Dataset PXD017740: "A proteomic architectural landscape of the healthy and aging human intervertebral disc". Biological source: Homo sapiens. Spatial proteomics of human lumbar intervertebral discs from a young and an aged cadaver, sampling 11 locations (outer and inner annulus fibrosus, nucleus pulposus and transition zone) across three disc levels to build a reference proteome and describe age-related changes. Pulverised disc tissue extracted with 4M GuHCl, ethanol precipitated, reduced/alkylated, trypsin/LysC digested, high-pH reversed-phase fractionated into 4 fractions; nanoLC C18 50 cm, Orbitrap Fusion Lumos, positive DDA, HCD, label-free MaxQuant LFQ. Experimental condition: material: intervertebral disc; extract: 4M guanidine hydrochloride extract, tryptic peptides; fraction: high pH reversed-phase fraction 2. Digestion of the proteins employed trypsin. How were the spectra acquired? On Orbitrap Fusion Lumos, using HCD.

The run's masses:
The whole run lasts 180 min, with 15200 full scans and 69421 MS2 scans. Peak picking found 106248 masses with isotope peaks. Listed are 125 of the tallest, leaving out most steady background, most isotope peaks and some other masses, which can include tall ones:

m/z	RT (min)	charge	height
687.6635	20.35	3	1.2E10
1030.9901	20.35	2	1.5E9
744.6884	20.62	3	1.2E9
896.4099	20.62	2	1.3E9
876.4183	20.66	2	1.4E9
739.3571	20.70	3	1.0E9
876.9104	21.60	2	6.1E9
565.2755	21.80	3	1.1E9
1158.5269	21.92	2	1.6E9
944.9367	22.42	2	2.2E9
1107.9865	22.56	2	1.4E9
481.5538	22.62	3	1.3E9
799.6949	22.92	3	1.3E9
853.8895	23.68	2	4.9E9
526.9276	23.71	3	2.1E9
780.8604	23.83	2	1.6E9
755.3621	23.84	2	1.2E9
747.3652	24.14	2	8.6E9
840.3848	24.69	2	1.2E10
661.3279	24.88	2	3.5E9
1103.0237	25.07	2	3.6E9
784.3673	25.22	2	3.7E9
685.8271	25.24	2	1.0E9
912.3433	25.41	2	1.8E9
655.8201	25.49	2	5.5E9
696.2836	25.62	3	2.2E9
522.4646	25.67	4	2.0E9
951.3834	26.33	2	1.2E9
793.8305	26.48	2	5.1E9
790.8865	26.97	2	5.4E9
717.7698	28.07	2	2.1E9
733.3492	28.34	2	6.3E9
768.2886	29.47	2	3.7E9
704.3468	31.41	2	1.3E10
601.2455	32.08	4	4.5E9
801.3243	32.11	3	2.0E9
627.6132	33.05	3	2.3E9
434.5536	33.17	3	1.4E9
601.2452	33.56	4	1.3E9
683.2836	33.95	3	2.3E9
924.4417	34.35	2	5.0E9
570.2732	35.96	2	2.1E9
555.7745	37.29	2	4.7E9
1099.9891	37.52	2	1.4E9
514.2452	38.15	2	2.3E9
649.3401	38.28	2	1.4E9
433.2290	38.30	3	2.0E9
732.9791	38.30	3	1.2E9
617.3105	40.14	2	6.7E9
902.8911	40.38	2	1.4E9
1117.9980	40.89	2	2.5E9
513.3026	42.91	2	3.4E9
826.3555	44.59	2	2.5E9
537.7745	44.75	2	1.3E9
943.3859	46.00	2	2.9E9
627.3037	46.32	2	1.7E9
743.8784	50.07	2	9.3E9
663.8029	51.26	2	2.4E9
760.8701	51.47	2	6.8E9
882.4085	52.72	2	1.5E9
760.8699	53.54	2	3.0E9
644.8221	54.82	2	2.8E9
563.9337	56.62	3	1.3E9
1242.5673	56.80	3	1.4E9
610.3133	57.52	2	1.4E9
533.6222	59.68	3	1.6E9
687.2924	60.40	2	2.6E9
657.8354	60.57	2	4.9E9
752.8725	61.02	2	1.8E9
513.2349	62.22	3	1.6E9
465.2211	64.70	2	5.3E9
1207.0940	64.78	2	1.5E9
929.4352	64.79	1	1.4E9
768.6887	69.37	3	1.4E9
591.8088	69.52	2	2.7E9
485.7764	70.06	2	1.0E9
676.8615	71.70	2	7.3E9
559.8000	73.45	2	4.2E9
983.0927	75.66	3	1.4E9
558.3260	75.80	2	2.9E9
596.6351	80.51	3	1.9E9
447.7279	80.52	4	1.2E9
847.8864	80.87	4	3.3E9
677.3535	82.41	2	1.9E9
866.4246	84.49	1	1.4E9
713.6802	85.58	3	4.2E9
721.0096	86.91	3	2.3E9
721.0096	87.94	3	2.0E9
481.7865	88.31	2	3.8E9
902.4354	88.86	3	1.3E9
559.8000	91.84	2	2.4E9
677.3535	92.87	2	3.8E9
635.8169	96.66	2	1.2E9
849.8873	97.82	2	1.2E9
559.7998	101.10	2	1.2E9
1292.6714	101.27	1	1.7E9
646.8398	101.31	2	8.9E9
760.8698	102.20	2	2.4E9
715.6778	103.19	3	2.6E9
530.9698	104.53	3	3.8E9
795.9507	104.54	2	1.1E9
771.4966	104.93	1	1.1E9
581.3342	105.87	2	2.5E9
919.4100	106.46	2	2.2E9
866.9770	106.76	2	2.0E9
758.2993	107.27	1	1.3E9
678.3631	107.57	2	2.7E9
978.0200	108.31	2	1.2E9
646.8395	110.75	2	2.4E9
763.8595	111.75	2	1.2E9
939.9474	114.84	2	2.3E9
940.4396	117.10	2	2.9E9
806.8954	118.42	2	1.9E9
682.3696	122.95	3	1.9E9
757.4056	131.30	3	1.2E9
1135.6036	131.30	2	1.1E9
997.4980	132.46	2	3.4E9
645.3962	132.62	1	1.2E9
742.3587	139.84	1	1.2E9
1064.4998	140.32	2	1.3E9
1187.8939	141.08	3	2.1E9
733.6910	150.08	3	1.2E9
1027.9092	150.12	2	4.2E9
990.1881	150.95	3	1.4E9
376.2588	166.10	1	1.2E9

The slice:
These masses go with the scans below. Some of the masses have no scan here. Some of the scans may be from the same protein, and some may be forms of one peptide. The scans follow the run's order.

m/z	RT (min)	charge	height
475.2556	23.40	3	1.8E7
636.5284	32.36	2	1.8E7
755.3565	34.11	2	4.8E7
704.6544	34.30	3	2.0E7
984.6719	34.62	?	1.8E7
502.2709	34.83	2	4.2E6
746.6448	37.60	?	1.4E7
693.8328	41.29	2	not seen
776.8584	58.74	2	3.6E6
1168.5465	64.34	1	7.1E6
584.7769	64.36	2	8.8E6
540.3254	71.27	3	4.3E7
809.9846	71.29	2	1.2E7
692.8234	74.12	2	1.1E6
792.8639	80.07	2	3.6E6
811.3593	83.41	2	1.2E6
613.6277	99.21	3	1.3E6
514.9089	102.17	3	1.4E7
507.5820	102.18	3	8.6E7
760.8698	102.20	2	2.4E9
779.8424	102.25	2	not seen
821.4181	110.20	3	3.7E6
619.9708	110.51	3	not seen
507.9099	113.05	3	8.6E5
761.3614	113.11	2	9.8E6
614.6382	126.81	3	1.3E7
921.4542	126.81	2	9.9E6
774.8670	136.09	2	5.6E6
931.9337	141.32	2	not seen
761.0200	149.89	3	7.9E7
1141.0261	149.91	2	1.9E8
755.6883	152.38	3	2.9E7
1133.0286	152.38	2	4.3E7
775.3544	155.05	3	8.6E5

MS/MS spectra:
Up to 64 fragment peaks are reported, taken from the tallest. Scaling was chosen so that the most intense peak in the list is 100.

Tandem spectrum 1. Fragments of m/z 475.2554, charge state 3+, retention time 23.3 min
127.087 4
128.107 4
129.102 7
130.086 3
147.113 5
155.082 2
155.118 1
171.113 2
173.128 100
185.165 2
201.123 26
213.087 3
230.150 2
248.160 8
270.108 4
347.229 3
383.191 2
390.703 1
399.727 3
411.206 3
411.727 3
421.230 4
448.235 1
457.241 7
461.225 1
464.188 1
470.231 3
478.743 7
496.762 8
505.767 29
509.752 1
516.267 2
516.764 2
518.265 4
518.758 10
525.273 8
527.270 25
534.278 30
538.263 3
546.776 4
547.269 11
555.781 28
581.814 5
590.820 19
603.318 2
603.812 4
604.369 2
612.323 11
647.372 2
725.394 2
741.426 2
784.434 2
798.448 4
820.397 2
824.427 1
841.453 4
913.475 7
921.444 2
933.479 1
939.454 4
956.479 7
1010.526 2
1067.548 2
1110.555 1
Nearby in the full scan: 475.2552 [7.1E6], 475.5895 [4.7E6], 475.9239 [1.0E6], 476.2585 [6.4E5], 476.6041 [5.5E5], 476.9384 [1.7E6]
Labelled peaks: none
Likeliest peptide: unidentified

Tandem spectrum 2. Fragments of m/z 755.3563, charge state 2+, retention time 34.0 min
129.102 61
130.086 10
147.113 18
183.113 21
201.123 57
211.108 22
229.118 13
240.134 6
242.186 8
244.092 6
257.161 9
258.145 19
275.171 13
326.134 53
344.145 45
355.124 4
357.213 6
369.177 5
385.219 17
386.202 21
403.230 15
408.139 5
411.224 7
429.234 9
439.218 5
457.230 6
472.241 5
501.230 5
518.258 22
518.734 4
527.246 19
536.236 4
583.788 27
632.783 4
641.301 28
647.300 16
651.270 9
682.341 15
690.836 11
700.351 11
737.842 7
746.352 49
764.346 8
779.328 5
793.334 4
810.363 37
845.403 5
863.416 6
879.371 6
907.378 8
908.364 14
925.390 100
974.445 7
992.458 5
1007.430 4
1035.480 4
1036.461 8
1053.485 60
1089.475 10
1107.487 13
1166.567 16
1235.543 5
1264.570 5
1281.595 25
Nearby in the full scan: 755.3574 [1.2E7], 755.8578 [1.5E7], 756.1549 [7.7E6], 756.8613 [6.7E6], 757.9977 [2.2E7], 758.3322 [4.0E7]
Labelled peaks: y1+ +K at 147.11; y2+ +Q at 275.17; y3+ +Q at 403.23; y4+ +D at 518.26; y5+ +E at 647.30; y6+ +Y at 810.36; y7+ +D at 925.39; y8+ +K at 1053.49; y8++ at 527.25; y9+ +L at 1166.57; y9++ at 583.79; y10+ +D at 1281.60; y10++ at 641.30; y11++ +V at 690.84; b2+ +EV at 229.12; b3+ +D at 344.15; b4+ +L at 457.23; b6+ +KD at 700.35; b7+ +Y at 863.42; b8+ +E at 992.46; b9+ +D at 1107.49; b10+ +Q at 1235.54; y1-H2O+ at 129.10; y1-NH3+ at 130.09; y2-H2O+ at 257.16; y2-NH3+ at 258.15; y3-H2O+ at 385.22; y3-NH3+ at 386.20; y4-NH3+ at 501.23; y6-NH3+ at 793.33; y7-H2O+ at 907.38; y7-NH3+ at 908.36; y8-H2O+ at 1035.48; y8-NH3+ at 1036.46; y8-NH3++ at 518.73; y10-NH3+ at 1264.57; y10-NH3++ at 632.78; b2-H2O+ at 211.11; b3-H2O+ at 326.13; b4-H2O+ at 439.22; b6-H2O+ at 682.34; b7-H2O+ at 845.40; b8-H2O+ at 974.45; b9-H2O+ at 1089.48; a2+ at 201.12; a4+ at 429.23; p-H2O++ at 746.35; int LK at 242.19; int DQ at 244.09; int DLK at 357.21; int DYE at 408.14; int DLKD at 472.24; int KDYE at 536.24
Likeliest peptide: EVDLKDYEDQQK
Confidence in the match: 0.99
From: Fibrinogen alpha chain (FGA, P02671)

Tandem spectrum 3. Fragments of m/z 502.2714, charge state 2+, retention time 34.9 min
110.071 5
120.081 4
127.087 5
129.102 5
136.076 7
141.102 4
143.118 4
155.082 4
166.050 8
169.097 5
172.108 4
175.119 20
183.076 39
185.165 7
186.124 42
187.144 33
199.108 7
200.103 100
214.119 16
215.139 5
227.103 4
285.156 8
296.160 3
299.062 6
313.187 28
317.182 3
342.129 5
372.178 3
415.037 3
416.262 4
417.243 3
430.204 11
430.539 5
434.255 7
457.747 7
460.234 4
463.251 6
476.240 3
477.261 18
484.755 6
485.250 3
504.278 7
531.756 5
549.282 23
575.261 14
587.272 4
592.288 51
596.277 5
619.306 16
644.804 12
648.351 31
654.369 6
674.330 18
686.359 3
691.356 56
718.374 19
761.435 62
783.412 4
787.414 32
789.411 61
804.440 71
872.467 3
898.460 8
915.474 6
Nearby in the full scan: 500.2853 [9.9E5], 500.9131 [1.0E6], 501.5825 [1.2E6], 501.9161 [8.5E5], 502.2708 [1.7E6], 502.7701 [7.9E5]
Labelled peaks: y1+ +R at 175.12; y3+ +MK(carb) at 477.26; y4+ +D at 592.29; y5+ +V at 691.36; y6+ +L at 804.44; b2+ +AQ at 200.10; b3+ +L at 313.19; y3-NH3+ at 460.23; y4-NH3+ at 575.26; y5-NH3+ at 674.33; y6-NH3+ at 787.41; y7-NH3+ at 915.47; y7-H2O++ at 457.75; b2-NH3+ at 183.08; b3-NH3+ at 296.16; a2+ at 172.11
Likeliest peptide: AQLVDMK(carb)R
Confidence in the match: 0.90
From: Fibrinogen alpha chain (FGA, P02671)

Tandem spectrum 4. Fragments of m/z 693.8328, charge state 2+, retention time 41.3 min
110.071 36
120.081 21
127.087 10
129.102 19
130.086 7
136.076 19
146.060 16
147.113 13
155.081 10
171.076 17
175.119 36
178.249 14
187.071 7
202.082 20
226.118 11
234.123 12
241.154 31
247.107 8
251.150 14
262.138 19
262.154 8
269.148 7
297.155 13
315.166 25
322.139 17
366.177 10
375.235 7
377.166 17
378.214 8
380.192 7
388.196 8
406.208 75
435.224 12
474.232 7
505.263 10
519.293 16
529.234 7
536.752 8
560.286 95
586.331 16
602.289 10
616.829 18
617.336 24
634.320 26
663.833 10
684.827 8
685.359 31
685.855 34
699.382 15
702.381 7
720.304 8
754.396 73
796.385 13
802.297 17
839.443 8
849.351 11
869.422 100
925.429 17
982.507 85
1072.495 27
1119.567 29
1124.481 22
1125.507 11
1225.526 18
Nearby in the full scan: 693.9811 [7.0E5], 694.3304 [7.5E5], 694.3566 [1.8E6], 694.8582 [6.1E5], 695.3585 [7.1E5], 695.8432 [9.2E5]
Labelled peaks: y1+ +K at 147.11; y2+ +N(deam) at 262.14; y3+ +N(deam) at 377.17; y4+ +K at 505.26; y6+ +YQ at 796.39; y7+ +E at 925.43; y8+ +F at 1072.50; y8++ at 536.75; b2+ +NS at 202.08; b3+ +L at 315.17; y1-H2O+ at 129.10; y1-NH3+ at 130.09; b3-H2O+ at 297.16; p-H2O++ at 684.83; imm. F at 120.08; imm. Y at 136.08
Likeliest peptide: NSLFEYQKN(deam)N(deam)K
Confidence in the match: 0.99
From: Fibrinogen alpha chain (FGA, P02671)

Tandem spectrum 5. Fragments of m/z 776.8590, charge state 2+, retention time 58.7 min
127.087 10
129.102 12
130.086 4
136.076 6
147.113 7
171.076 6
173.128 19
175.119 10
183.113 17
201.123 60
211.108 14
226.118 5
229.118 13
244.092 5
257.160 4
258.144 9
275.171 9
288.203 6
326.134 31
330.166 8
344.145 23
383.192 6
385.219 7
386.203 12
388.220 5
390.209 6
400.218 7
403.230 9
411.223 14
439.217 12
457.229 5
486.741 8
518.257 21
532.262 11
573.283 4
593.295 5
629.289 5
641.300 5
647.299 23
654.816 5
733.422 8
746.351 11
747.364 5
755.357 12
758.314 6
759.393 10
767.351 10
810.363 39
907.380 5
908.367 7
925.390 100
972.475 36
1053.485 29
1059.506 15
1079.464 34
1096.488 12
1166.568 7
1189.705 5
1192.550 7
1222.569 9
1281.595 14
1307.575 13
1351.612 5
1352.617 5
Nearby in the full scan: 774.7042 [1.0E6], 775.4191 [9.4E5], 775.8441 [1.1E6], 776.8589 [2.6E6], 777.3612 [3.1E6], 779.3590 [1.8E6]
Relative to scan 2, this peptide measures about 43.01 Da heavier. Shared peaks include scan 2's b4+, y1+, y2+, y3+, y4+, y5+, y6+ and y7+. Shifted by that mass: that scan's y8+ to 1096.49.
Labelled peaks: y1+ +K at 147.11; y2+ +Q at 275.17; y3+ +Q at 403.23; y4+ +D at 518.26; y5+ +E at 647.30; y6+ +Y at 810.36; y7+ +D at 925.39; y8+ +K(carb) at 1096.49; b2+ +EV at 229.12; b3+ +D at 344.15; b4+ +L at 457.23; y1-H2O+ at 129.10; y1-NH3+ at 130.09; y2-H2O+ at 257.16; y2-NH3+ at 258.14; y3-H2O+ at 385.22; y3-NH3+ at 386.20; y5-H2O+ at 629.29; y7-H2O+ at 907.38; y7-NH3+ at 908.37; y8-NH3+ at 1079.46; y9-NH3+ at 1192.55; y10-NH3+ at 1307.58; b2-H2O+ at 211.11; b3-H2O+ at 326.13; b4-H2O+ at 439.22; a2+ at 201.12; int DQ at 244.09; int DLK(carb) at 400.22; imm. Y at 136.08
Likeliest peptide: EVDLK(carb)DYEDQQK
Confidence in the match: 0.90
From: Fibrinogen alpha chain (FGA, P02671)

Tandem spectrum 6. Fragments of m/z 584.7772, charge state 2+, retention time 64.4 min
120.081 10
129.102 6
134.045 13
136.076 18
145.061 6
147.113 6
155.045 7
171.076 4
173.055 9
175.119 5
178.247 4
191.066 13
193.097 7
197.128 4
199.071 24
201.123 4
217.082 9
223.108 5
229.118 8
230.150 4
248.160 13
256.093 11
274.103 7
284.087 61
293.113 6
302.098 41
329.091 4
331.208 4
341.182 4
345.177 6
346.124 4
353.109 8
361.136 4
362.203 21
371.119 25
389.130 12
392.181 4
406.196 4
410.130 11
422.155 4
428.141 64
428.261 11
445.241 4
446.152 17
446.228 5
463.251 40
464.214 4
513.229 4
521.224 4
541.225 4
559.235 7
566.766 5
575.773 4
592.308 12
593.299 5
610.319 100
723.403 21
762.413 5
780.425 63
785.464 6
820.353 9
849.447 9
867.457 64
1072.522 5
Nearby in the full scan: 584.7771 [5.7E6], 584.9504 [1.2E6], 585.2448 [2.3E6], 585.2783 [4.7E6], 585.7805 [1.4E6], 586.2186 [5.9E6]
Labelled peaks: y1+ +K at 147.11; y2+ +T at 248.16; y3+ +N at 362.20; y4+ +T at 463.25; y5+ +F at 610.32; y6+ +I at 723.40; y7+ +G at 780.43; y8+ +S at 867.46; b2+ +(fo)-GS at 173.06; b3+ +E at 302.10; b4+ +S at 389.13; b5+ +G at 446.15; b6+ +I at 559.24; y1-H2O+ at 129.10; y2-H2O+ at 230.15; y3-NH3+ at 345.18; y4-H2O+ at 445.24; y4-NH3+ at 446.23; y5-H2O+ at 592.31; y7-H2O+ at 762.41; y8-H2O+ at 849.45; b2-H2O+ at 155.05; b3-H2O+ at 284.09; b4-H2O+ at 371.12; b5-H2O+ at 428.14; b6-H2O+ at 541.23; a2+ at 145.06; a3+ at 274.10; a4+ at 361.14; p-H2O++ at 575.77; int SE-H2O at 199.07; int SE at 217.08; int FTNT at 464.21; imm. F at 120.08
Likeliest peptide: (fo)-GSESGIFTNTK
Confidence in the match: 0.90
From: Fibrinogen alpha chain (FGA, P02671)

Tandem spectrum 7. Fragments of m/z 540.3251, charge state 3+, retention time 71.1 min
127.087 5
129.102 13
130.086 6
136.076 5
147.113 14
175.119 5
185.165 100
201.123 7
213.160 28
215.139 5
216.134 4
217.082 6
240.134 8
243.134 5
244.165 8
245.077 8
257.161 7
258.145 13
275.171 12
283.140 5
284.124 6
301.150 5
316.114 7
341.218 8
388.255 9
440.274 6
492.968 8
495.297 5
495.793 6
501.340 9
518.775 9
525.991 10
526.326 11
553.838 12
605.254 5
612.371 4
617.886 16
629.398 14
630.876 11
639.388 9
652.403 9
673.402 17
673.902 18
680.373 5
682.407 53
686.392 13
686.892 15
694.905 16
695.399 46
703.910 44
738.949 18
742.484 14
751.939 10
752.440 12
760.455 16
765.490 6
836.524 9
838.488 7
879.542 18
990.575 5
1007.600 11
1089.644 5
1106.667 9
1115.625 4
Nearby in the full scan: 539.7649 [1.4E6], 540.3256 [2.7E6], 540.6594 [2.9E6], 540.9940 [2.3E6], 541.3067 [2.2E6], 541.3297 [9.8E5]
Labelled peaks: y1+ +K at 147.11; y2+ +Q at 275.17; y3+ +L at 388.26; y4+ +L at 501.34; y5+ +Q at 629.40; y6+ +I at 742.48; y7+ +H at 879.54; y7++ at 440.27; y8+ +Q at 1007.60; y9+ +V at 1106.67; y9++ at 553.84; y10++ +K(carb) at 639.39; y11++ +E at 703.91; y12++ +I at 760.46; b2+ +VI at 213.16; b5+ +EK(carb)V at 612.37; b8+ +QHI at 990.58; b8++ at 495.79; y1-H2O+ at 129.10; y1-NH3+ at 130.09; y2-H2O+ at 257.16; y2-NH3+ at 258.15; y9-NH3+ at 1089.64; y10-NH3++ at 630.88; y11-H2O++ at 694.91; y11-NH3++ at 695.40; y12-NH3++ at 751.94; b4-H2O+ at 495.30; a2+ at 185.17; int IE-CO at 215.14; int IE at 243.13; int EK(carb)-H2O at 283.14; int EK(carb) at 301.15; y12-NH3++ 13C at 752.44
Likeliest peptide: VIEK(carb)VQHIQLLQK
Confidence in the match: 0.85
From: Fibrinogen alpha chain (FGA, P02671)

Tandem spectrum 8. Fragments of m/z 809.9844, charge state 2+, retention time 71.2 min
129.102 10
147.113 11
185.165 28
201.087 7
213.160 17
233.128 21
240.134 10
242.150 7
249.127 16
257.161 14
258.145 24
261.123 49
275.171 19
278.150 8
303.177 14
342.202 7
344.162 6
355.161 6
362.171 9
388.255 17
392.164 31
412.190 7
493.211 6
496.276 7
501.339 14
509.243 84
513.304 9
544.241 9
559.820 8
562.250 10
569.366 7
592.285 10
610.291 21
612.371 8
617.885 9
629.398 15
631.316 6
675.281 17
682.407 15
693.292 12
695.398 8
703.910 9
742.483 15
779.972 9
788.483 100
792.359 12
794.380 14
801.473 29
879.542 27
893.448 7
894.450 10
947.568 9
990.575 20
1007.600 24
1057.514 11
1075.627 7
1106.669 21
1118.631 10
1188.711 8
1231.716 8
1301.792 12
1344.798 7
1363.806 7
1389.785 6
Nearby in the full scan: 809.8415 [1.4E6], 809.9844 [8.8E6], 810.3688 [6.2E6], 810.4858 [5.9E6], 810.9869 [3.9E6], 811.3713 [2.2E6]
The same neutral mass as scan 7, in a different charge state and at about the same time. Shared peaks include scan 7's y3+, y4+, y5+, y6+, y7+, y8+, y9+ and y11++.
Labelled peaks: y1+ +K at 147.11; y2+ +Q at 275.17; y3+ +L at 388.26; y4+ +L at 501.34; y5+ +Q at 629.40; y6+ +I at 742.48; y7+ +H at 879.54; y8+ +Q at 1007.60; y9+ +V at 1106.67; y11++ +EK(carb) at 703.91; b2+ +VI at 213.16; b3+ +E at 342.20; b4+ +K(carb) at 513.30; b5+ +V at 612.37; b8+ +QHI at 990.58; b9+ +Q at 1118.63; b9++ at 559.82; b10+ +L at 1231.72; b11+ +L at 1344.80; y1-H2O+ at 129.10; y2-H2O+ at 257.16; y2-NH3+ at 258.15; y11-NH3+ at 1389.79; y11-NH3++ at 695.40; b4-NH3+ at 496.28; a2+ at 185.17; p-NH3++ at 801.47
Likeliest peptide: VIEK(carb)VQHIQLLQK
Confidence in the match: 0.90
From: Fibrinogen alpha chain (FGA, P02671)

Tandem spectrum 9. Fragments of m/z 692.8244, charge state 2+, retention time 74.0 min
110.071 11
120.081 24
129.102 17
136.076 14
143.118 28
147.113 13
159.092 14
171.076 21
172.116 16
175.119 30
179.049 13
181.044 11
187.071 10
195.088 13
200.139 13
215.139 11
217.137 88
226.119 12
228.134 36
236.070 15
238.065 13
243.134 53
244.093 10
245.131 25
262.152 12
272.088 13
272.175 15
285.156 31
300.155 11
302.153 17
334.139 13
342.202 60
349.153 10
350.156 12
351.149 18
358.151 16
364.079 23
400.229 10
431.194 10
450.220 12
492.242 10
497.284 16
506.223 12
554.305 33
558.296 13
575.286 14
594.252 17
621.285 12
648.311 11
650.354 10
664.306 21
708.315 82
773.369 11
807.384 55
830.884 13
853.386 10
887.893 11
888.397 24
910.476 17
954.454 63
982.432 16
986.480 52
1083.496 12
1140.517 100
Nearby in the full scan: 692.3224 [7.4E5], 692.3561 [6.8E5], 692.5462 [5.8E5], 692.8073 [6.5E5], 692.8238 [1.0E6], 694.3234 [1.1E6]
Labelled peaks: y1+ +R at 175.12; y2+ +S at 262.15; y4+ +TE at 492.24; y5+ +E at 621.29; y6+ +S at 708.32; y7+ +V at 807.38; y8+ +F at 954.45; y9+ +E at 1083.50; y10+ +G at 1140.52; b2+ +ML at 245.13; b3+ +G at 302.15; b4+ +E at 431.19; a2+ at 217.14; int LGE at 300.16; int GEF at 334.14; imm. F at 120.08
Likeliest peptide: MLGEFVSETESR
Confidence in the match: 0.99
From: Fibrinogen alpha chain (FGA, P02671)

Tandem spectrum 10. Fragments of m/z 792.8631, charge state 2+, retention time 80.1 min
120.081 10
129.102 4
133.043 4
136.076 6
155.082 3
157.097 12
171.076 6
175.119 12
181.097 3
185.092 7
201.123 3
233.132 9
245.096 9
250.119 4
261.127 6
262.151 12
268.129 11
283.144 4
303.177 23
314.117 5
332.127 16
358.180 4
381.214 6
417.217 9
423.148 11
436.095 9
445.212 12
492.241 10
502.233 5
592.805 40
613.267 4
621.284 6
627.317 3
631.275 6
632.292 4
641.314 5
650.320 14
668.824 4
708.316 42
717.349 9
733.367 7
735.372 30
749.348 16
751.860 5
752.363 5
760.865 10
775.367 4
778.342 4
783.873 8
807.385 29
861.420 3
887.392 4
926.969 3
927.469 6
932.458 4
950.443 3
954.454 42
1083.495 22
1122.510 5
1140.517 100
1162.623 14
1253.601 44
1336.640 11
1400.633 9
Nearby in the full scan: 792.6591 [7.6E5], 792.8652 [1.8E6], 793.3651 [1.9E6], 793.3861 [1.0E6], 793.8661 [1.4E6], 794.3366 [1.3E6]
Against scan 9, the neutral mass is about 200.08 Da heavier. The peaks in common include that scan's y2+, y4+, y5+, y6+, y7+, y8+, y9+ and y10+. Shifted by that mass: scan 9's b2+ to 445.21 (b4+ here), b3+ to 502.23 (b5+ here), b4+ to 631.28 (b6+ here).
Labelled peaks: y1+ +R at 175.12; y2+ +S at 262.15; y4+ +TE at 492.24; y5+ +E at 621.28; y6+ +S at 708.32; y7+ +V at 807.39; y8+ +F at 954.45; y9+ +E at 1083.50; y10+ +G at 1140.52; y11+ +L at 1253.60; y12+ +M(ox) at 1400.63; y13++ +P at 749.35; b2+ +SP at 185.09; b3+ +M(ox) at 332.13; b4+ +L at 445.21; b5+ +G at 502.23; b6+ +E at 631.28; b7+ +F at 778.34; y10-H2O+ at 1122.51; y12-CH4SO+ at 1336.64; y13-CH4SO++ at 717.35; b3-CH4SO+ at 268.13; b3-H2O+ at 314.12; b4-CH4SO+ at 381.21; b6-H2O+ at 613.27; a2+ at 157.10; a4+ at 417.22; p-CH4SO++ at 760.87; int M(ox)L-CO at 233.13; int PM(ox) at 245.10; int M(ox)L at 261.13; int PM(ox)L at 358.18; imm. F at 120.08
Likeliest peptide: SPM(ox)LGEFVSETESR
Confidence in the match: 0.99
From: Fibrinogen alpha chain (FGA, P02671)

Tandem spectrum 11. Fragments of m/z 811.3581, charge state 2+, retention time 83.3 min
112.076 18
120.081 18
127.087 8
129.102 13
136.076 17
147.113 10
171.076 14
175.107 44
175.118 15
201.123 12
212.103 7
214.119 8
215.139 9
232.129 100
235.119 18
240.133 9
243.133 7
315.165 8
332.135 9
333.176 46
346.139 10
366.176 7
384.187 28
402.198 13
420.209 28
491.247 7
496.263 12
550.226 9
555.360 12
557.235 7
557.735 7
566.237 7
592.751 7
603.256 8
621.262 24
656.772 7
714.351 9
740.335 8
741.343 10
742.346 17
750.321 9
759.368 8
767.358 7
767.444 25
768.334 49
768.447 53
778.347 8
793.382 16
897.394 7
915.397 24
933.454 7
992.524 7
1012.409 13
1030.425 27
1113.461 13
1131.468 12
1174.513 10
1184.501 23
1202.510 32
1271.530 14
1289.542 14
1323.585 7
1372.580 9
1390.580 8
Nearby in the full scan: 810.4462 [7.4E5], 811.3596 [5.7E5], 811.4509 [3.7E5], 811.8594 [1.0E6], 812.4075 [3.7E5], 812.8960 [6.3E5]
Labelled peaks: none
Likeliest peptide: not identified

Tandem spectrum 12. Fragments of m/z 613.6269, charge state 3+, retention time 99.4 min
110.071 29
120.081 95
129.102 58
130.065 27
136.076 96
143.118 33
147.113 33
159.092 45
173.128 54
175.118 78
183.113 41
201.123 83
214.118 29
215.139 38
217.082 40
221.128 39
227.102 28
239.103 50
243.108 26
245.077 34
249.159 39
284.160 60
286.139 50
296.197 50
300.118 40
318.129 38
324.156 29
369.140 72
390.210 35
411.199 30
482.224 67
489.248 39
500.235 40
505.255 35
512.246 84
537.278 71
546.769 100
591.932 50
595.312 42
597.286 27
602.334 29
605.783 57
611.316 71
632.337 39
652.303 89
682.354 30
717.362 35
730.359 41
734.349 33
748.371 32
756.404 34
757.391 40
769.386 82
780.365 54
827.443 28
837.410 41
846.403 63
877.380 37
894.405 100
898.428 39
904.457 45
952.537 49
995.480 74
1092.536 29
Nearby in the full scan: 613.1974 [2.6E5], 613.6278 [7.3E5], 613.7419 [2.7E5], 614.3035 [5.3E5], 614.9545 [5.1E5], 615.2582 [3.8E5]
Labelled peaks: y1+ +R at 175.12; y3+ +TN at 390.21; y4+ +F at 537.28; y5+ +D at 652.30; y6+ +Q at 780.37; y7+ +N at 894.41; b4+ at 489.25; b5+ +I at 602.33; b6+ +D at 717.36; b7+ +E at 846.40; y7-NH3+ at 877.38; imm. F at 120.08
Likeliest peptide: (carb)-M(ox)KGLIDEVNQDFTNR
Confidence in the match: 0.45
Not ruled out: M(ox)K(carb)GLIDEVNQDFTNR (confidence 0.35)
From: Fibrinogen alpha chain (FGA, P02671)

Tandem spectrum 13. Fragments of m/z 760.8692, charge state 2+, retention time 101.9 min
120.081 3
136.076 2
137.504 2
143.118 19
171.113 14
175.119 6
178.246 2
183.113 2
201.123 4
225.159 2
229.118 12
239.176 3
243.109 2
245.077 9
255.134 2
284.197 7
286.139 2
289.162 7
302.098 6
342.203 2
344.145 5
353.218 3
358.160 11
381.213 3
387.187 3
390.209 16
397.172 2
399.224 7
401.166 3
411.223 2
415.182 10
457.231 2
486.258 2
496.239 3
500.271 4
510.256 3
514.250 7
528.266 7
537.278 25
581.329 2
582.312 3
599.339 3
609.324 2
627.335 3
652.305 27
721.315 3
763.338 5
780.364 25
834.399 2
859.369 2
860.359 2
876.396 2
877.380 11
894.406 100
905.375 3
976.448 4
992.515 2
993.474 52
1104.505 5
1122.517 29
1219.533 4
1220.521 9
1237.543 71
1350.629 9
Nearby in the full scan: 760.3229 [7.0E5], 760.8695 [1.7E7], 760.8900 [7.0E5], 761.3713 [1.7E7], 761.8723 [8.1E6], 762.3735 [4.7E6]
Labelled peaks: y1+ +R at 175.12; y2+ +N at 289.16; y3+ +T at 390.21; y4+ +F at 537.28; y5+ +D at 652.31; y6+ +Q at 780.36; y7+ +N at 894.41; y8+ +V at 993.47; y9+ +E at 1122.52; y10+ +D at 1237.54; y11+ +I at 1350.63; b2+ +GL at 171.11; b3+ +I at 284.20; b4+ +D at 399.22; b5+ +E at 528.27; b6+ +V at 627.34; y6-NH3+ at 763.34; y7-H2O+ at 876.40; y7-NH3+ at 877.38; y8-NH3+ at 976.45; y9-H2O+ at 1104.51; y10-H2O+ at 1219.53; y10-NH3+ at 1220.52; b4-H2O+ at 381.21; b5-H2O+ at 510.26; b6-H2O+ at 609.32; a2+ at 143.12; a5+ at 500.27; a6+ at 599.34; int ID-CO at 201.12; int ID at 229.12; int NQ at 243.11; int DE at 245.08; int LID at 342.20; int DEV at 344.15; int IDE at 358.16; int IDEV at 457.23; imm. F at 120.08
Likeliest peptide: GLIDEVNQDFTNR
Confidence in the match: 0.99
From: Fibrinogen alpha chain (FGA, P02671)

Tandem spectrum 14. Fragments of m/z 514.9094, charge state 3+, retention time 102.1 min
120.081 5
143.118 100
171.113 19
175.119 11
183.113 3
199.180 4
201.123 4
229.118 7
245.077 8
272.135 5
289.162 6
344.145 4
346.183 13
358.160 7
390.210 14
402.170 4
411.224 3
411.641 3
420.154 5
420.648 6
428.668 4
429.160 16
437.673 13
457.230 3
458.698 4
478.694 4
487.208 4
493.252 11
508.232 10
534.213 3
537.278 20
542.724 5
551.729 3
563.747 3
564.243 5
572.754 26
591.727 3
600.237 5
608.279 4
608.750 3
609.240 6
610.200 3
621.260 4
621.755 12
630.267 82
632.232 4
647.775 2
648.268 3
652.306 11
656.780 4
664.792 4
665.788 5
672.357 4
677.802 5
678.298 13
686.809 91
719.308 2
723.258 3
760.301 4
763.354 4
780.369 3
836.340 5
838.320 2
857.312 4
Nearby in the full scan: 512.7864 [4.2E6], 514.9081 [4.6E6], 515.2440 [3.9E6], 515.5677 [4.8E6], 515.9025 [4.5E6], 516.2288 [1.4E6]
Labelled peaks: none
Likeliest peptide: no peptide assigned

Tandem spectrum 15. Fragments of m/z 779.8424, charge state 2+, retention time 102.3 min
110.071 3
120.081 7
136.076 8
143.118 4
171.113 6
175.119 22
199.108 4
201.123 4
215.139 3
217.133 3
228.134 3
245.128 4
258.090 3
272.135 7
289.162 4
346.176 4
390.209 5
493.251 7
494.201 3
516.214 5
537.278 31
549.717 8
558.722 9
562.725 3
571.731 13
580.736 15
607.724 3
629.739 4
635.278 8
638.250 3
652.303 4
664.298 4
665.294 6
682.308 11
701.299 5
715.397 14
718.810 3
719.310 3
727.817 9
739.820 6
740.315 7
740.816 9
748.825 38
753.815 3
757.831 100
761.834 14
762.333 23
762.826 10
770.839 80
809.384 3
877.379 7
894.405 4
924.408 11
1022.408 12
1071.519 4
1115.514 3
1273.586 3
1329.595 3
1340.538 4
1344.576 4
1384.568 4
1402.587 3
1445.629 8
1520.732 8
Labelled peaks: none
Likeliest peptide: none found

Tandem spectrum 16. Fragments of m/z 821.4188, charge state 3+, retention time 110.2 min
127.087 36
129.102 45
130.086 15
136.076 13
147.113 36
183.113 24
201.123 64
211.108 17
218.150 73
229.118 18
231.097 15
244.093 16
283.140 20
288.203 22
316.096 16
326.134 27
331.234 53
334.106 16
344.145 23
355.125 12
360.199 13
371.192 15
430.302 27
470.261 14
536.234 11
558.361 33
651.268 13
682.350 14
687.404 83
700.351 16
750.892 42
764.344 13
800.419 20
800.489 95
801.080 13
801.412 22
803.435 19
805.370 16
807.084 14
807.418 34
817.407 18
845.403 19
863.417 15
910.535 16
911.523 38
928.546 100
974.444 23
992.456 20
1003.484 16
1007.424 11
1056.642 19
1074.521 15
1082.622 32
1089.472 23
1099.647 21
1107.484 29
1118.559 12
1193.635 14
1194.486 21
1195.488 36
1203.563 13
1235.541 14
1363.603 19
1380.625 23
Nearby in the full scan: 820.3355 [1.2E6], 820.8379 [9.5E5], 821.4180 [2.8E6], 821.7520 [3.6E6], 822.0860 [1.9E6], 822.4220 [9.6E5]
Compared with scan 5, the neutral mass is about 909.53 Da heavier. Shared peaks include that scan's b2+, b3+ and y1+.
Labelled peaks: y1+ +K at 147.11; y2+ +A at 218.15; y3+ +I at 331.23; y4+ +V at 430.30; y5+ +Q at 558.36; y6+ +E at 687.40; y7+ +L at 800.49; y8+ +Q at 928.55; y9+ +K(carb) at 1099.65; y13++ at 800.42; b2+ +EV at 229.12; b3+ +D at 344.15; b6+ +LKD at 700.35; b7+ +Y at 863.42; b8+ +E at 992.46; b9+ +D at 1107.48; b10+ +Q at 1235.54; b11+ +Q at 1363.60; y1-H2O+ at 129.10; y1-NH3+ at 130.09; y8-H2O+ at 910.54; y8-NH3+ at 911.52; y9-NH3+ at 1082.62; b2-H2O+ at 211.11; b3-H2O+ at 326.13; b7-H2O+ at 845.40; b8-H2O+ at 974.44; b9-H2O+ at 1089.47; a2+ at 201.12; int DQ at 244.09; int QLE at 371.19; int LEQV at 470.26; int KDYE at 536.23; imm. Y at 136.08
Likeliest peptide: EVDLKDYEDQQK(carb)QLEQVIAK
Confidence in the match: 0.90
From: Fibrinogen alpha chain (FGA, P02671)

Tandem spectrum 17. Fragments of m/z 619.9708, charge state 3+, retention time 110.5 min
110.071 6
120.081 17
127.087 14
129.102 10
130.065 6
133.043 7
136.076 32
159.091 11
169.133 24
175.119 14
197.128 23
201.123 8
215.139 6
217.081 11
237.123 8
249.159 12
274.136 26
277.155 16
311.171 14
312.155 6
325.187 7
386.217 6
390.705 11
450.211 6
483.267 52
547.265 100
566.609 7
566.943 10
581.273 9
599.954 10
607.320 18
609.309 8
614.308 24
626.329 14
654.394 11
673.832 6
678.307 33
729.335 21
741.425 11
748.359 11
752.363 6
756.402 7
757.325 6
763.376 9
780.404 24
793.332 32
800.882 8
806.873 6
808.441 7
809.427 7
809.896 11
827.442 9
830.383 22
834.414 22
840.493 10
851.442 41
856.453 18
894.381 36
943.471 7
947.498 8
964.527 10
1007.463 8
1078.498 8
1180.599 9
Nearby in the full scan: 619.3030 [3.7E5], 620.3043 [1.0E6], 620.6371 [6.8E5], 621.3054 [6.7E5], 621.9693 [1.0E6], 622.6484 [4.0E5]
Labelled peaks: y1+ +R at 175.12; y3+ +QM(ox) at 450.21; y4+ +P at 547.27; y4++ at 274.14; y5+ +M at 678.31; y6+ +D at 793.33; y7+ +T at 894.38; y8+ +L at 1007.46; y9+ +A at 1078.50; b2+ +VP at 197.13; b5+ +PEW at 609.31; b6+ +K(carb) at 780.40; b6++ at 390.71; b7+ +A at 851.44; b8+ +L at 964.53; b10+ +TD at 1180.60; y3-CH4SO+ at 386.22; y4-CH4SO+ at 483.27; y5-CH4SO+ at 614.31; y6-CH4SO+ at 729.34; y7-CH4SO+ at 830.38; y8-CH4SO+ at 943.47; b6-NH3+ at 763.38; b7-NH3+ at 834.41; b8-NH3+ at 947.50; a2+ at 169.13; int LT at 215.14; int TD at 217.08; imm. W at 159.09
Likeliest peptide: VPPEWK(carb)ALTDMPQM(ox)R
Confidence in the match: 0.85
From: Fibrinogen alpha chain (FGA, P02671)

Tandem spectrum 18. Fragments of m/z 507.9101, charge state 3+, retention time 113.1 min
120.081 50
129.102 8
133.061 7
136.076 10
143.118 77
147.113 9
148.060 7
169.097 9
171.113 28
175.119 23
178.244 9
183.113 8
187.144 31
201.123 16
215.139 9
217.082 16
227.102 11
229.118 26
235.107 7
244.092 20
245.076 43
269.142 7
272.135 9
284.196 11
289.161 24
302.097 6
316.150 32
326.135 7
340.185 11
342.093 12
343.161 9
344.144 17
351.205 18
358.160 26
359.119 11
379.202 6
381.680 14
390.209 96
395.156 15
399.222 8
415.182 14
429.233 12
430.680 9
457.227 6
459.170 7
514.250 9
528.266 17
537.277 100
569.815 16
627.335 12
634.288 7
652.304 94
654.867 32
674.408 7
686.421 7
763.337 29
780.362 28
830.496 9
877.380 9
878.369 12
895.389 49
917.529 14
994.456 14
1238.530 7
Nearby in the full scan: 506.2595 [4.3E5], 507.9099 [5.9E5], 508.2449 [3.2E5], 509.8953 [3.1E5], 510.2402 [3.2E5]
Against scan 13, this peptide measures about 0.98 Da heavier. The peaks in common include that scan's b5+, b6+, y1+, y2+, y3+, y4+, y5+ and y6+. Moved by the same mass: scan 13's y7+ to 895.39, y8+ to 994.46, y10+ to 1238.53.
Labelled peaks: y1+ +R at 175.12; y2+ +N at 289.16; y3+ +T at 390.21; y4+ +F at 537.28; y4++ at 269.14; y5+ +D at 652.30; y6+ +Q at 780.36; y7+ +N(deam) at 895.39; y8+ +V at 994.46; y10+ +DE at 1238.53; b2+ +GL at 171.11; b3+ +I at 284.20; b4+ +D at 399.22; b5+ +E at 528.27; b6+ +V at 627.34; y2-NH3+ at 272.14; y5-H2O+ at 634.29; y6-NH3+ at 763.34; y6-H2O++ at 381.68; y7-H2O+ at 877.38; y7-NH3+ at 878.37; a2+ at 143.12; int ID-CO at 201.12; int DE-CO at 217.08; int ID at 229.12; int N(deam)Q at 244.09; int DE at 245.08; int DEV-H2O at 326.14; int VN(deam)Q at 343.16; int DEV at 344.14; int IDE at 358.16; int N(deam)QD at 359.12; int IDEV at 457.23; int DEVN(deam) at 459.17; imm. F at 120.08
Likeliest peptide: GLIDEVN(deam)QDFTNR
Confidence in the match: 0.98
From: Fibrinogen alpha chain (FGA, P02671)

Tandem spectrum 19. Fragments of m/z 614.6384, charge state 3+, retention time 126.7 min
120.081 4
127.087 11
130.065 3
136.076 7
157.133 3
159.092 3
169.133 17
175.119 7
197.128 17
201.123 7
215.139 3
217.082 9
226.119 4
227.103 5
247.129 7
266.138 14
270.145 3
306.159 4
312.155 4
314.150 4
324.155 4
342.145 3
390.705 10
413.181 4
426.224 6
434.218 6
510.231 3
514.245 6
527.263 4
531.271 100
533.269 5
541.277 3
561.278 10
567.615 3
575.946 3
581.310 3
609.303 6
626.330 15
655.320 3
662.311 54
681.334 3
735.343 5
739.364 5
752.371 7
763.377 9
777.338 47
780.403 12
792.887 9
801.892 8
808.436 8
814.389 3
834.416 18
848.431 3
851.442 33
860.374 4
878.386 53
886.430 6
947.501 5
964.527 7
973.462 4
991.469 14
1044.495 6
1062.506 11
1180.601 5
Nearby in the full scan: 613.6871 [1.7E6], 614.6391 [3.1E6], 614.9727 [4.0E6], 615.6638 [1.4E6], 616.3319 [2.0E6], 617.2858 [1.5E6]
Relative to scan 17, the neutral mass is about 16.00 Da lighter. The peaks in common include that scan's b2+, b5+, b6+, b6++, b7+, b8+, b10+ and y1+. Moved by the same mass, divided by the ion's charge: that scan's y3+ to 434.22, y4+ to 531.27, y4++ to 266.14, y5+ to 662.31, y6+ to 777.34.
Labelled peaks: y1+ +R at 175.12; y2+ +M at 306.16; y3+ +Q at 434.22; y4+ +P at 531.27; y4++ at 266.14; y5+ +M at 662.31; y6+ +D at 777.34; y7+ +T at 878.39; y8+ +L at 991.47; y9+ +A at 1062.51; b2+ +VP at 197.13; b5+ +PEW at 609.30; b6+ +K(carb) at 780.40; b6++ at 390.71; b7+ +A at 851.44; b7++ at 426.22; b8+ +L at 964.53; b10+ +TD at 1180.60; y4-NH3+ at 514.25; y7-H2O+ at 860.37; y8-H2O+ at 973.46; y9-H2O+ at 1044.50; y13-H2O++ at 814.39; b6-NH3+ at 763.38; b7-NH3+ at 834.42; b8-NH3+ at 947.50; a2+ at 169.13; a5+ at 581.31; int LT at 215.14; int TD at 217.08; int PQ at 226.12; int PE at 227.10; int PPE at 324.16; int PEW at 413.18; int PPEW at 510.23; int PEWK(carb)A at 655.32; int PPEWK(carb) at 681.33; int PPEWK(carb)A at 752.37; imm. W at 159.09
Likeliest peptide: VPPEWK(carb)ALTDMPQMR
Confidence in the match: 0.90
From: Fibrinogen alpha chain (FGA, P02671)

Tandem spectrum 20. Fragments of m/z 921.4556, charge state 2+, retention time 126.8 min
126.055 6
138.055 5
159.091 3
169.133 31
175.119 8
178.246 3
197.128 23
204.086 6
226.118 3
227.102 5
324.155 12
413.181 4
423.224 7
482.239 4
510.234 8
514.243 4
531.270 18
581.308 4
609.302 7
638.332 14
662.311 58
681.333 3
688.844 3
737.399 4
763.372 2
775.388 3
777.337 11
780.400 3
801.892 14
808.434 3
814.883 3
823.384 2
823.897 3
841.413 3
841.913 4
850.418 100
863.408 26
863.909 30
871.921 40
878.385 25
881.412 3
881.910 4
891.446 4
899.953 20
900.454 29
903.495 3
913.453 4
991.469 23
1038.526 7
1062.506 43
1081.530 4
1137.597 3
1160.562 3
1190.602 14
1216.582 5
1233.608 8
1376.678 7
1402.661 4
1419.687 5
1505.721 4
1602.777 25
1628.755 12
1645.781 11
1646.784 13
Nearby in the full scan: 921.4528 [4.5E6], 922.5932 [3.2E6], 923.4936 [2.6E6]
Same neutral mass as scan 19, in a different charge state and at about the same time. Shared peaks include that scan's b6+, y1+, y4+, y5+, y6+, y7+, y8+ and y9+.
Labelled peaks: y1+ +R at 175.12; y4+ +PQM at 531.27; y5+ +M at 662.31; y6+ +D at 777.34; y7+ +T at 878.39; y8+ +L at 991.47; y9+ +A at 1062.51; y10+ +K(carb) at 1233.61; y11+ +W at 1419.69; y13+ +PE at 1645.78; y14++ +P at 871.92; b2+ +VP at 197.13; b4+ +PE at 423.22; b5+ +W at 609.30; b6+ +K(carb) at 780.40; y4-NH3+ at 514.24; y10-NH3+ at 1216.58; y11-NH3+ at 1402.66; y13-NH3+ at 1628.76; y13-NH3++ at 814.88; y14-NH3++ at 863.41; b6-NH3+ at 763.37; a2+ at 169.13; a5+ at 581.31; int PQ at 226.12; int PE at 227.10; int PPE at 324.16; int PEW at 413.18; int PPEW at 510.23; int PPEWK(carb) at 681.33; imm. W at 159.09; y14-NH3++ 13C at 863.91; y13+ 13C at 1646.78
Likeliest peptide: VPPEWK(carb)ALTDMPQMR
Confidence in the match: 0.90
From: Fibrinogen alpha chain (FGA, P02671)

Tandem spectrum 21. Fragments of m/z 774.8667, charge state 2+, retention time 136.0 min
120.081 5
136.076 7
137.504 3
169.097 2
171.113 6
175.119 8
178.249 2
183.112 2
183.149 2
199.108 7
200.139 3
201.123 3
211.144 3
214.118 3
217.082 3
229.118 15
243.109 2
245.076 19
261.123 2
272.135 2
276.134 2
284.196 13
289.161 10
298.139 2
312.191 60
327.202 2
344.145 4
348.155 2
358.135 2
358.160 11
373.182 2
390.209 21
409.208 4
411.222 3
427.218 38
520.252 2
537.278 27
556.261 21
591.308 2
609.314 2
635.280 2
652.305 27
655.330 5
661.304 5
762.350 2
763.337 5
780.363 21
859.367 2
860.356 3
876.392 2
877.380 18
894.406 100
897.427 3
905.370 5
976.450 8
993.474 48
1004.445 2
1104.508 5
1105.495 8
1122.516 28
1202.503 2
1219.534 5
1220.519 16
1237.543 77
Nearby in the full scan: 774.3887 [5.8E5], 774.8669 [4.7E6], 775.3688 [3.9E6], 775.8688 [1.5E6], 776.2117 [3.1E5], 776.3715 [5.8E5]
Relative to scan 13, this peptide measures about 28.00 Da heavier. Recurring here: scan 13's y3+, y4+, y5+, y6+, y7+, y8+, y9+ and y10+. Moved by the same mass: that scan's b2+ to 199.11, b3+ to 312.19, b4+ to 427.22, b5+ to 556.26, b6+ to 655.33.
Labelled peaks: y1+ +R at 175.12; y2+ +N at 289.16; y3+ +T at 390.21; y4+ +F at 537.28; y5+ +D at 652.31; y6+ +Q at 780.36; y7+ +N at 894.41; y8+ +V at 993.47; y9+ +E at 1122.52; y10+ +D at 1237.54; b2+ +(fo)-GL at 199.11; b3+ +I at 312.19; b4+ +D at 427.22; b5+ +E at 556.26; b6+ +V at 655.33; b8+ +NQ at 897.43; y2-NH3+ at 272.14; y3-NH3+ at 373.18; y4-NH3+ at 520.25; y5-NH3+ at 635.28; y6-H2O+ at 762.35; y6-NH3+ at 763.34; y7-H2O+ at 876.39; y7-NH3+ at 877.38; y8-NH3+ at 976.45; y9-H2O+ at 1104.51; y9-NH3+ at 1105.50; y10-H2O+ at 1219.53; y10-NH3+ at 1220.52; b4-H2O+ at 409.21; a2+ at 171.11; a3+ at 284.20; int ID-CO at 201.12; int VN at 214.12; int DE-CO at 217.08; int ID at 229.12; int NQ at 243.11; int DE at 245.08; int DEV at 344.15; int NQD at 358.14; int IDE at 358.16; imm. F at 120.08
Likeliest peptide: (fo)-GLIDEVNQDFTNR
Confidence in the match: 0.90
From: Fibrinogen alpha chain (FGA, P02671)

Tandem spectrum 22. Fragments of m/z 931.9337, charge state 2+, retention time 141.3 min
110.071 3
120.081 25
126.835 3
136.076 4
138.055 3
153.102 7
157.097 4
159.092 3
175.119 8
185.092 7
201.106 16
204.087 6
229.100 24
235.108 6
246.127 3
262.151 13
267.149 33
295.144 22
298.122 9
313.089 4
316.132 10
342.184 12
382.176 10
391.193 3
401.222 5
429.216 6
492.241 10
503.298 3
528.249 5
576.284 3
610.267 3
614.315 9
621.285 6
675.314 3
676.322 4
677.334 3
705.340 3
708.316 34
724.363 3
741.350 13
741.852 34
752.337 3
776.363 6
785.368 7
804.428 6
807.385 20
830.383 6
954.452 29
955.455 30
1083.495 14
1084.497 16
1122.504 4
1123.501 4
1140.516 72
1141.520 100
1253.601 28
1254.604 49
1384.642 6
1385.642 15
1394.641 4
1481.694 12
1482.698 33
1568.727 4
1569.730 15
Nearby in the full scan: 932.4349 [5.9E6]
Against scan 9, the neutral mass is about 478.22 Da heavier. The peaks in common include that scan's y2+, y4+, y5+, y6+, y7+, y8+, y9+ and y10+.
Labelled peaks: y1+ +R at 175.12; y2+ +S at 262.15; y3+ +E at 391.19; y4+ +T at 492.24; y5+ +E at 621.29; y6+ +S at 708.32; y7+ +V at 807.39; y8+ +F at 954.45; y9+ +E at 1083.50; y10+ +G at 1140.52; y11+ +L at 1253.60; y12+ +M at 1384.64; y13+ +P at 1481.69; y13++ at 741.35; y14+ +S at 1568.73; b2+ +FF at 295.14; b3+ +S at 382.18; b5+ +PM at 610.27; y10-H2O+ at 1122.50; b6-H2O+ at 705.34; a2+ at 267.15; int SP-CO at 157.10; int SP at 185.09; int PM-CO at 201.11; int PM at 229.10; int FS at 235.11; int SPM-H2O at 298.12; int SPM at 316.13; int PML at 342.18; int SPML at 429.22; int PMLGE at 528.25; int PMLGEF at 675.31; imm. F at 120.08; y8+ 13C at 955.46; y9+ 13C at 1084.50; y10-H2O+ 13C at 1123.50; y10+ 13C at 1141.52
Likeliest peptide: FFSPMLGEFVSETESR
Confidence in the match: 0.99
From: Fibrinogen alpha chain (FGA, P02671)

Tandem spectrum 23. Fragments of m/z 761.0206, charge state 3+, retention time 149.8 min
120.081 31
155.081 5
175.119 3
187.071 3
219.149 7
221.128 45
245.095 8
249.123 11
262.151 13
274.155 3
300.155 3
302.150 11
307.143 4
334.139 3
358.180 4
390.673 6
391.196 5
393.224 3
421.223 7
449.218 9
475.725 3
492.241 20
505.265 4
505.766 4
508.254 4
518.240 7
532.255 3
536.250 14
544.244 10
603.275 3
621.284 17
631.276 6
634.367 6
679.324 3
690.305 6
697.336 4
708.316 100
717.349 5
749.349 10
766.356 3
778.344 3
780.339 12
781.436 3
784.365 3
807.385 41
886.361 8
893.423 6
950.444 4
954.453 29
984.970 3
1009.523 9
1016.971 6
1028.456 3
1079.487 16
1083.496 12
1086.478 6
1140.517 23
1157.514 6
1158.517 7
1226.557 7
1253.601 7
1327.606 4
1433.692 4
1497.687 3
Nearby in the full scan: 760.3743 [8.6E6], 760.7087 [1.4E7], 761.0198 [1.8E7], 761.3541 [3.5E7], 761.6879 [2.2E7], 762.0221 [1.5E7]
Compared with scan 10, this peptide measures about 696.33 Da heavier. The peaks in common include that scan's y5+, y6+, y7+, y8+, y9+, y10+, y11+ and y13++. Shifted by that mass: scan 10's b3+ to 1028.46 (b9+ here), b6+ to 1327.61 (b12+ here).
Labelled peaks: y1+ +R at 175.12; y2+ +S at 262.15; y3+ +E at 391.20; y4+ +T at 492.24; y5+ +E at 621.28; y6+ +S at 708.32; y7+ +V at 807.39; y8+ +F at 954.45; y9+ +E at 1083.50; y10+ +G at 1140.52; y11+ +L at 1253.60; y13+ +PM(ox) at 1497.69; y13++ at 749.35; y18++ at 1016.97; b2+ +TF at 249.12; b6+ at 697.34; b7+ +S at 784.37; b9+ +PM(ox) at 1028.46; b12+ +LGE at 1327.61; y5-H2O+ at 603.28; y6-H2O+ at 690.31; y13-CH4SO+ at 1433.69; y13-CH4SO++ at 717.35; y18-CH4SO++ at 984.97; b5-H2O+ at 532.26; b6-H2O+ at 679.32; b7-H2O+ at 766.36; a2+ at 221.13; int PG at 155.08; int GE at 187.07; int PM(ox) at 245.10; int LGE at 300.16; int FPG at 302.15; int GEF at 334.14; int PM(ox)L at 358.18; int FPGF at 449.22; int PGFFS at 536.25; int PM(ox)LGE at 544.24; imm. F at 120.08
Likeliest peptide: TFPGFFSPM(ox)LGEFVSETESR
Confidence in the match: 0.99
From: Fibrinogen alpha chain (FGA, P02671)

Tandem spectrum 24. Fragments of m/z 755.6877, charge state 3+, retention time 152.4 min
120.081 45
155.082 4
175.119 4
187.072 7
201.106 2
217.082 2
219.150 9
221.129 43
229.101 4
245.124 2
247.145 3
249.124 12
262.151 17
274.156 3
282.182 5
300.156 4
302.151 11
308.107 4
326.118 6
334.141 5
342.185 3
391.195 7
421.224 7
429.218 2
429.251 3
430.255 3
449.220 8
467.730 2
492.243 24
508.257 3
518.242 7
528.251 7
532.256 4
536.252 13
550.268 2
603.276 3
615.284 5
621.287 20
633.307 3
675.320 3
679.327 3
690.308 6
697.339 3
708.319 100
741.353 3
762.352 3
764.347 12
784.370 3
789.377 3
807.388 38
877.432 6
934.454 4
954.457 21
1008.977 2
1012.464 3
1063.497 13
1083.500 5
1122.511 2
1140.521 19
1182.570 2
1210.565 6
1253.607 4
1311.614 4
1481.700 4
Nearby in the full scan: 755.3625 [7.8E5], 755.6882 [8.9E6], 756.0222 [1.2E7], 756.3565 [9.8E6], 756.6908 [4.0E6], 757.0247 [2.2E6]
Relative to scan 23, this peptide measures about 16.00 Da lighter. The peaks in common include that scan's y4+, y5+, y6+, y7+, y8+, y9+, y10+ and y11+. Shifted by that mass, divided by the ion's charge: that scan's b9+ to 1012.46, b12+ to 1311.61, y13+ to 1481.70, y13++ to 741.35, y18++ to 1008.98.
Labelled peaks: y1+ +R at 175.12; y2+ +S at 262.15; y3+ +E at 391.20; y4+ +T at 492.24; y5+ +E at 621.29; y6+ +S at 708.32; y7+ +V at 807.39; y8+ +F at 954.46; y9+ +E at 1083.50; y10+ +G at 1140.52; y11+ +L at 1253.61; y13+ +PM at 1481.70; y13++ at 741.35; y18++ at 1008.98; b2+ +TF at 249.12; b5+ +PGF at 550.27; b6+ +F at 697.34; b7+ +S at 784.37; b9+ +PM at 1012.46; b11+ +LG at 1182.57; b12+ +E at 1311.61; y2-NH3+ at 245.12; y5-H2O+ at 603.28; y6-H2O+ at 690.31; y7-H2O+ at 789.38; y10-H2O+ at 1122.51; b5-H2O+ at 532.26; b6-H2O+ at 679.33; a2+ at 221.13; int PG at 155.08; int GE at 187.07; int PM-CO at 201.11; int SE at 217.08; int FV-CO at 219.15; int PM at 229.10; int FV at 247.15; int LGE at 300.16; int FPG at 302.15; int GEF at 334.14; int PML at 342.19; int SPML at 429.22; int FPGF at 449.22; int PMLGE at 528.25; int PGFFS at 536.25; int PGFFSP at 633.31; int PMLGEF at 675.32; imm. F at 120.08
Likeliest peptide: TFPGFFSPMLGEFVSETESR
Confidence in the match: 0.99
From: Fibrinogen alpha chain (FGA, P02671)

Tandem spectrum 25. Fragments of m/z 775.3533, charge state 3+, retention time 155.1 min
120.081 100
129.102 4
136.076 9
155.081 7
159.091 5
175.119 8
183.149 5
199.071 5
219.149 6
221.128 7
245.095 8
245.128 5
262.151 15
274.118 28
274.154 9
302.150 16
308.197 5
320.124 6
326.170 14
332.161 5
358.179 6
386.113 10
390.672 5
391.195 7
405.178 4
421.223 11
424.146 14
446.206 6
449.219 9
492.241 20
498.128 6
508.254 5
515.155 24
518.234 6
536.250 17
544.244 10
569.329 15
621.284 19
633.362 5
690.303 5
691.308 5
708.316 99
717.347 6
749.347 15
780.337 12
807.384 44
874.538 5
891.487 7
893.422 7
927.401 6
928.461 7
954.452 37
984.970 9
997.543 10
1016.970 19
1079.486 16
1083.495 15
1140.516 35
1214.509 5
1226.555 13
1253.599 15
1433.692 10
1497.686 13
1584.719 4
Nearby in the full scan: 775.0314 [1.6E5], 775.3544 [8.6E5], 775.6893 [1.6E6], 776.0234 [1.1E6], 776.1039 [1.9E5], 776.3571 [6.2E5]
Against scan 23, this peptide measures about 43.00 Da heavier. Shared peaks include scan 23's y7+, y8+, y9+, y10+, y11+, y13+, y13++ and y18++.
Labelled peaks: y1+ +R at 175.12; y2+ +S at 262.15; y3+ +E at 391.20; y4+ +T at 492.24; y5+ +E at 621.28; y6+ +S at 708.32; y7+ +V at 807.38; y8+ +F at 954.45; y9+ +E at 1083.50; y10+ +G at 1140.52; y11+ +L at 1253.60; y13+ +PM(ox) at 1497.69; y13++ at 749.35; y14+ +S at 1584.72; y18++ at 1016.97; b4+ at 446.21; y6-H2O+ at 690.30; y13-CH4SO+ at 1433.69; y13-CH4SO++ at 717.35; y18-CH4SO++ at 984.97; b2-H2O+ at 274.12; int PG at 155.08; int PM(ox) at 245.10; int FP at 245.13; int FPG at 302.15; int FSP at 332.16; int PM(ox)L at 358.18; int FPGF at 449.22; int PGFFS at 536.25; int PM(ox)LGE at 544.24; int PM(ox)LGEF at 691.31; imm. F at 120.08
Likeliest peptide: (carb)-TFPGFFSPM(ox)LGEFVSETESR
Confidence in the match: 0.50
Not ruled out: (carb)-TFPGFFSP(ox)MLGEFVSETESR (confidence 0.35)
From: Fibrinogen alpha chain (FGA, P02671)

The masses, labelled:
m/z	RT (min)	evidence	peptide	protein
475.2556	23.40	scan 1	unlabelled	-
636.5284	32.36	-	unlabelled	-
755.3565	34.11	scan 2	EVDLKDYEDQQK	FGA
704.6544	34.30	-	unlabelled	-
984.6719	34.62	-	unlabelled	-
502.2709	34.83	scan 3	AQLVDMK(carb)R	FGA
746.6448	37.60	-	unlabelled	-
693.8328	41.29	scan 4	NSLFEYQKN(deam)N(deam)K	FGA
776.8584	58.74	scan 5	EVDLK(carb)DYEDQQK	FGA
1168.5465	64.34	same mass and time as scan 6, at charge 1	(fo)-GSESGIFTNTK	FGA
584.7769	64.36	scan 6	(fo)-GSESGIFTNTK	FGA
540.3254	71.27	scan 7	VIEK(carb)VQHIQLLQK	FGA
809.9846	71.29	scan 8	VIEK(carb)VQHIQLLQK	FGA
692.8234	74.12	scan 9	MLGEFVSETESR	FGA
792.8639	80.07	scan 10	SPM(ox)LGEFVSETESR	FGA
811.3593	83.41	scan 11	unlabelled	-
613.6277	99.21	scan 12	(carb)-M(ox)KGLIDEVNQDFTNR (site uncertain)	FGA
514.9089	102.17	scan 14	unlabelled	-
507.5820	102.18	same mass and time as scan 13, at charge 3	GLIDEVNQDFTNR	FGA
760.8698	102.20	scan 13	GLIDEVNQDFTNR	FGA
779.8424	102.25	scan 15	unlabelled	-
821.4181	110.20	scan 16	EVDLKDYEDQQK(carb)QLEQVIAK	FGA
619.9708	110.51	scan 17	VPPEWK(carb)ALTDMPQM(ox)R	FGA
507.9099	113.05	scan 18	GLIDEVN(deam)QDFTNR	FGA
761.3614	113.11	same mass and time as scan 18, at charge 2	GLIDEVN(deam)QDFTNR	FGA
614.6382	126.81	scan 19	VPPEWK(carb)ALTDMPQMR	FGA
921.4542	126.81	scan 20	VPPEWK(carb)ALTDMPQMR	FGA
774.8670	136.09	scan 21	(fo)-GLIDEVNQDFTNR	FGA
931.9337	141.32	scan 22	FFSPMLGEFVSETESR	FGA
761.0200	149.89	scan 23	TFPGFFSPM(ox)LGEFVSETESR	FGA
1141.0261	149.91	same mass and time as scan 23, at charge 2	TFPGFFSPM(ox)LGEFVSETESR	FGA
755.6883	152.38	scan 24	TFPGFFSPMLGEFVSETESR	FGA
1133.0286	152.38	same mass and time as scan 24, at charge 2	TFPGFFSPMLGEFVSETESR	FGA
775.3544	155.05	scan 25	(carb)-TFPGFFSPM(ox)LGEFVSETESR (site uncertain)	FGA

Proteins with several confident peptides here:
- Scans 2, 3, 4, 5, 6, 7, 8, 9, 10, 12, 13, 16, 17, 18, 19, 20, 21, 22, 23, 24 and 25: 13 peptides of Fibrinogen alpha chain (FGA, P02671). These scans cover residues 70-84, 90-100, 145-157, 161-168, 191-210, 244-258 and 528-558 of its 866 residues.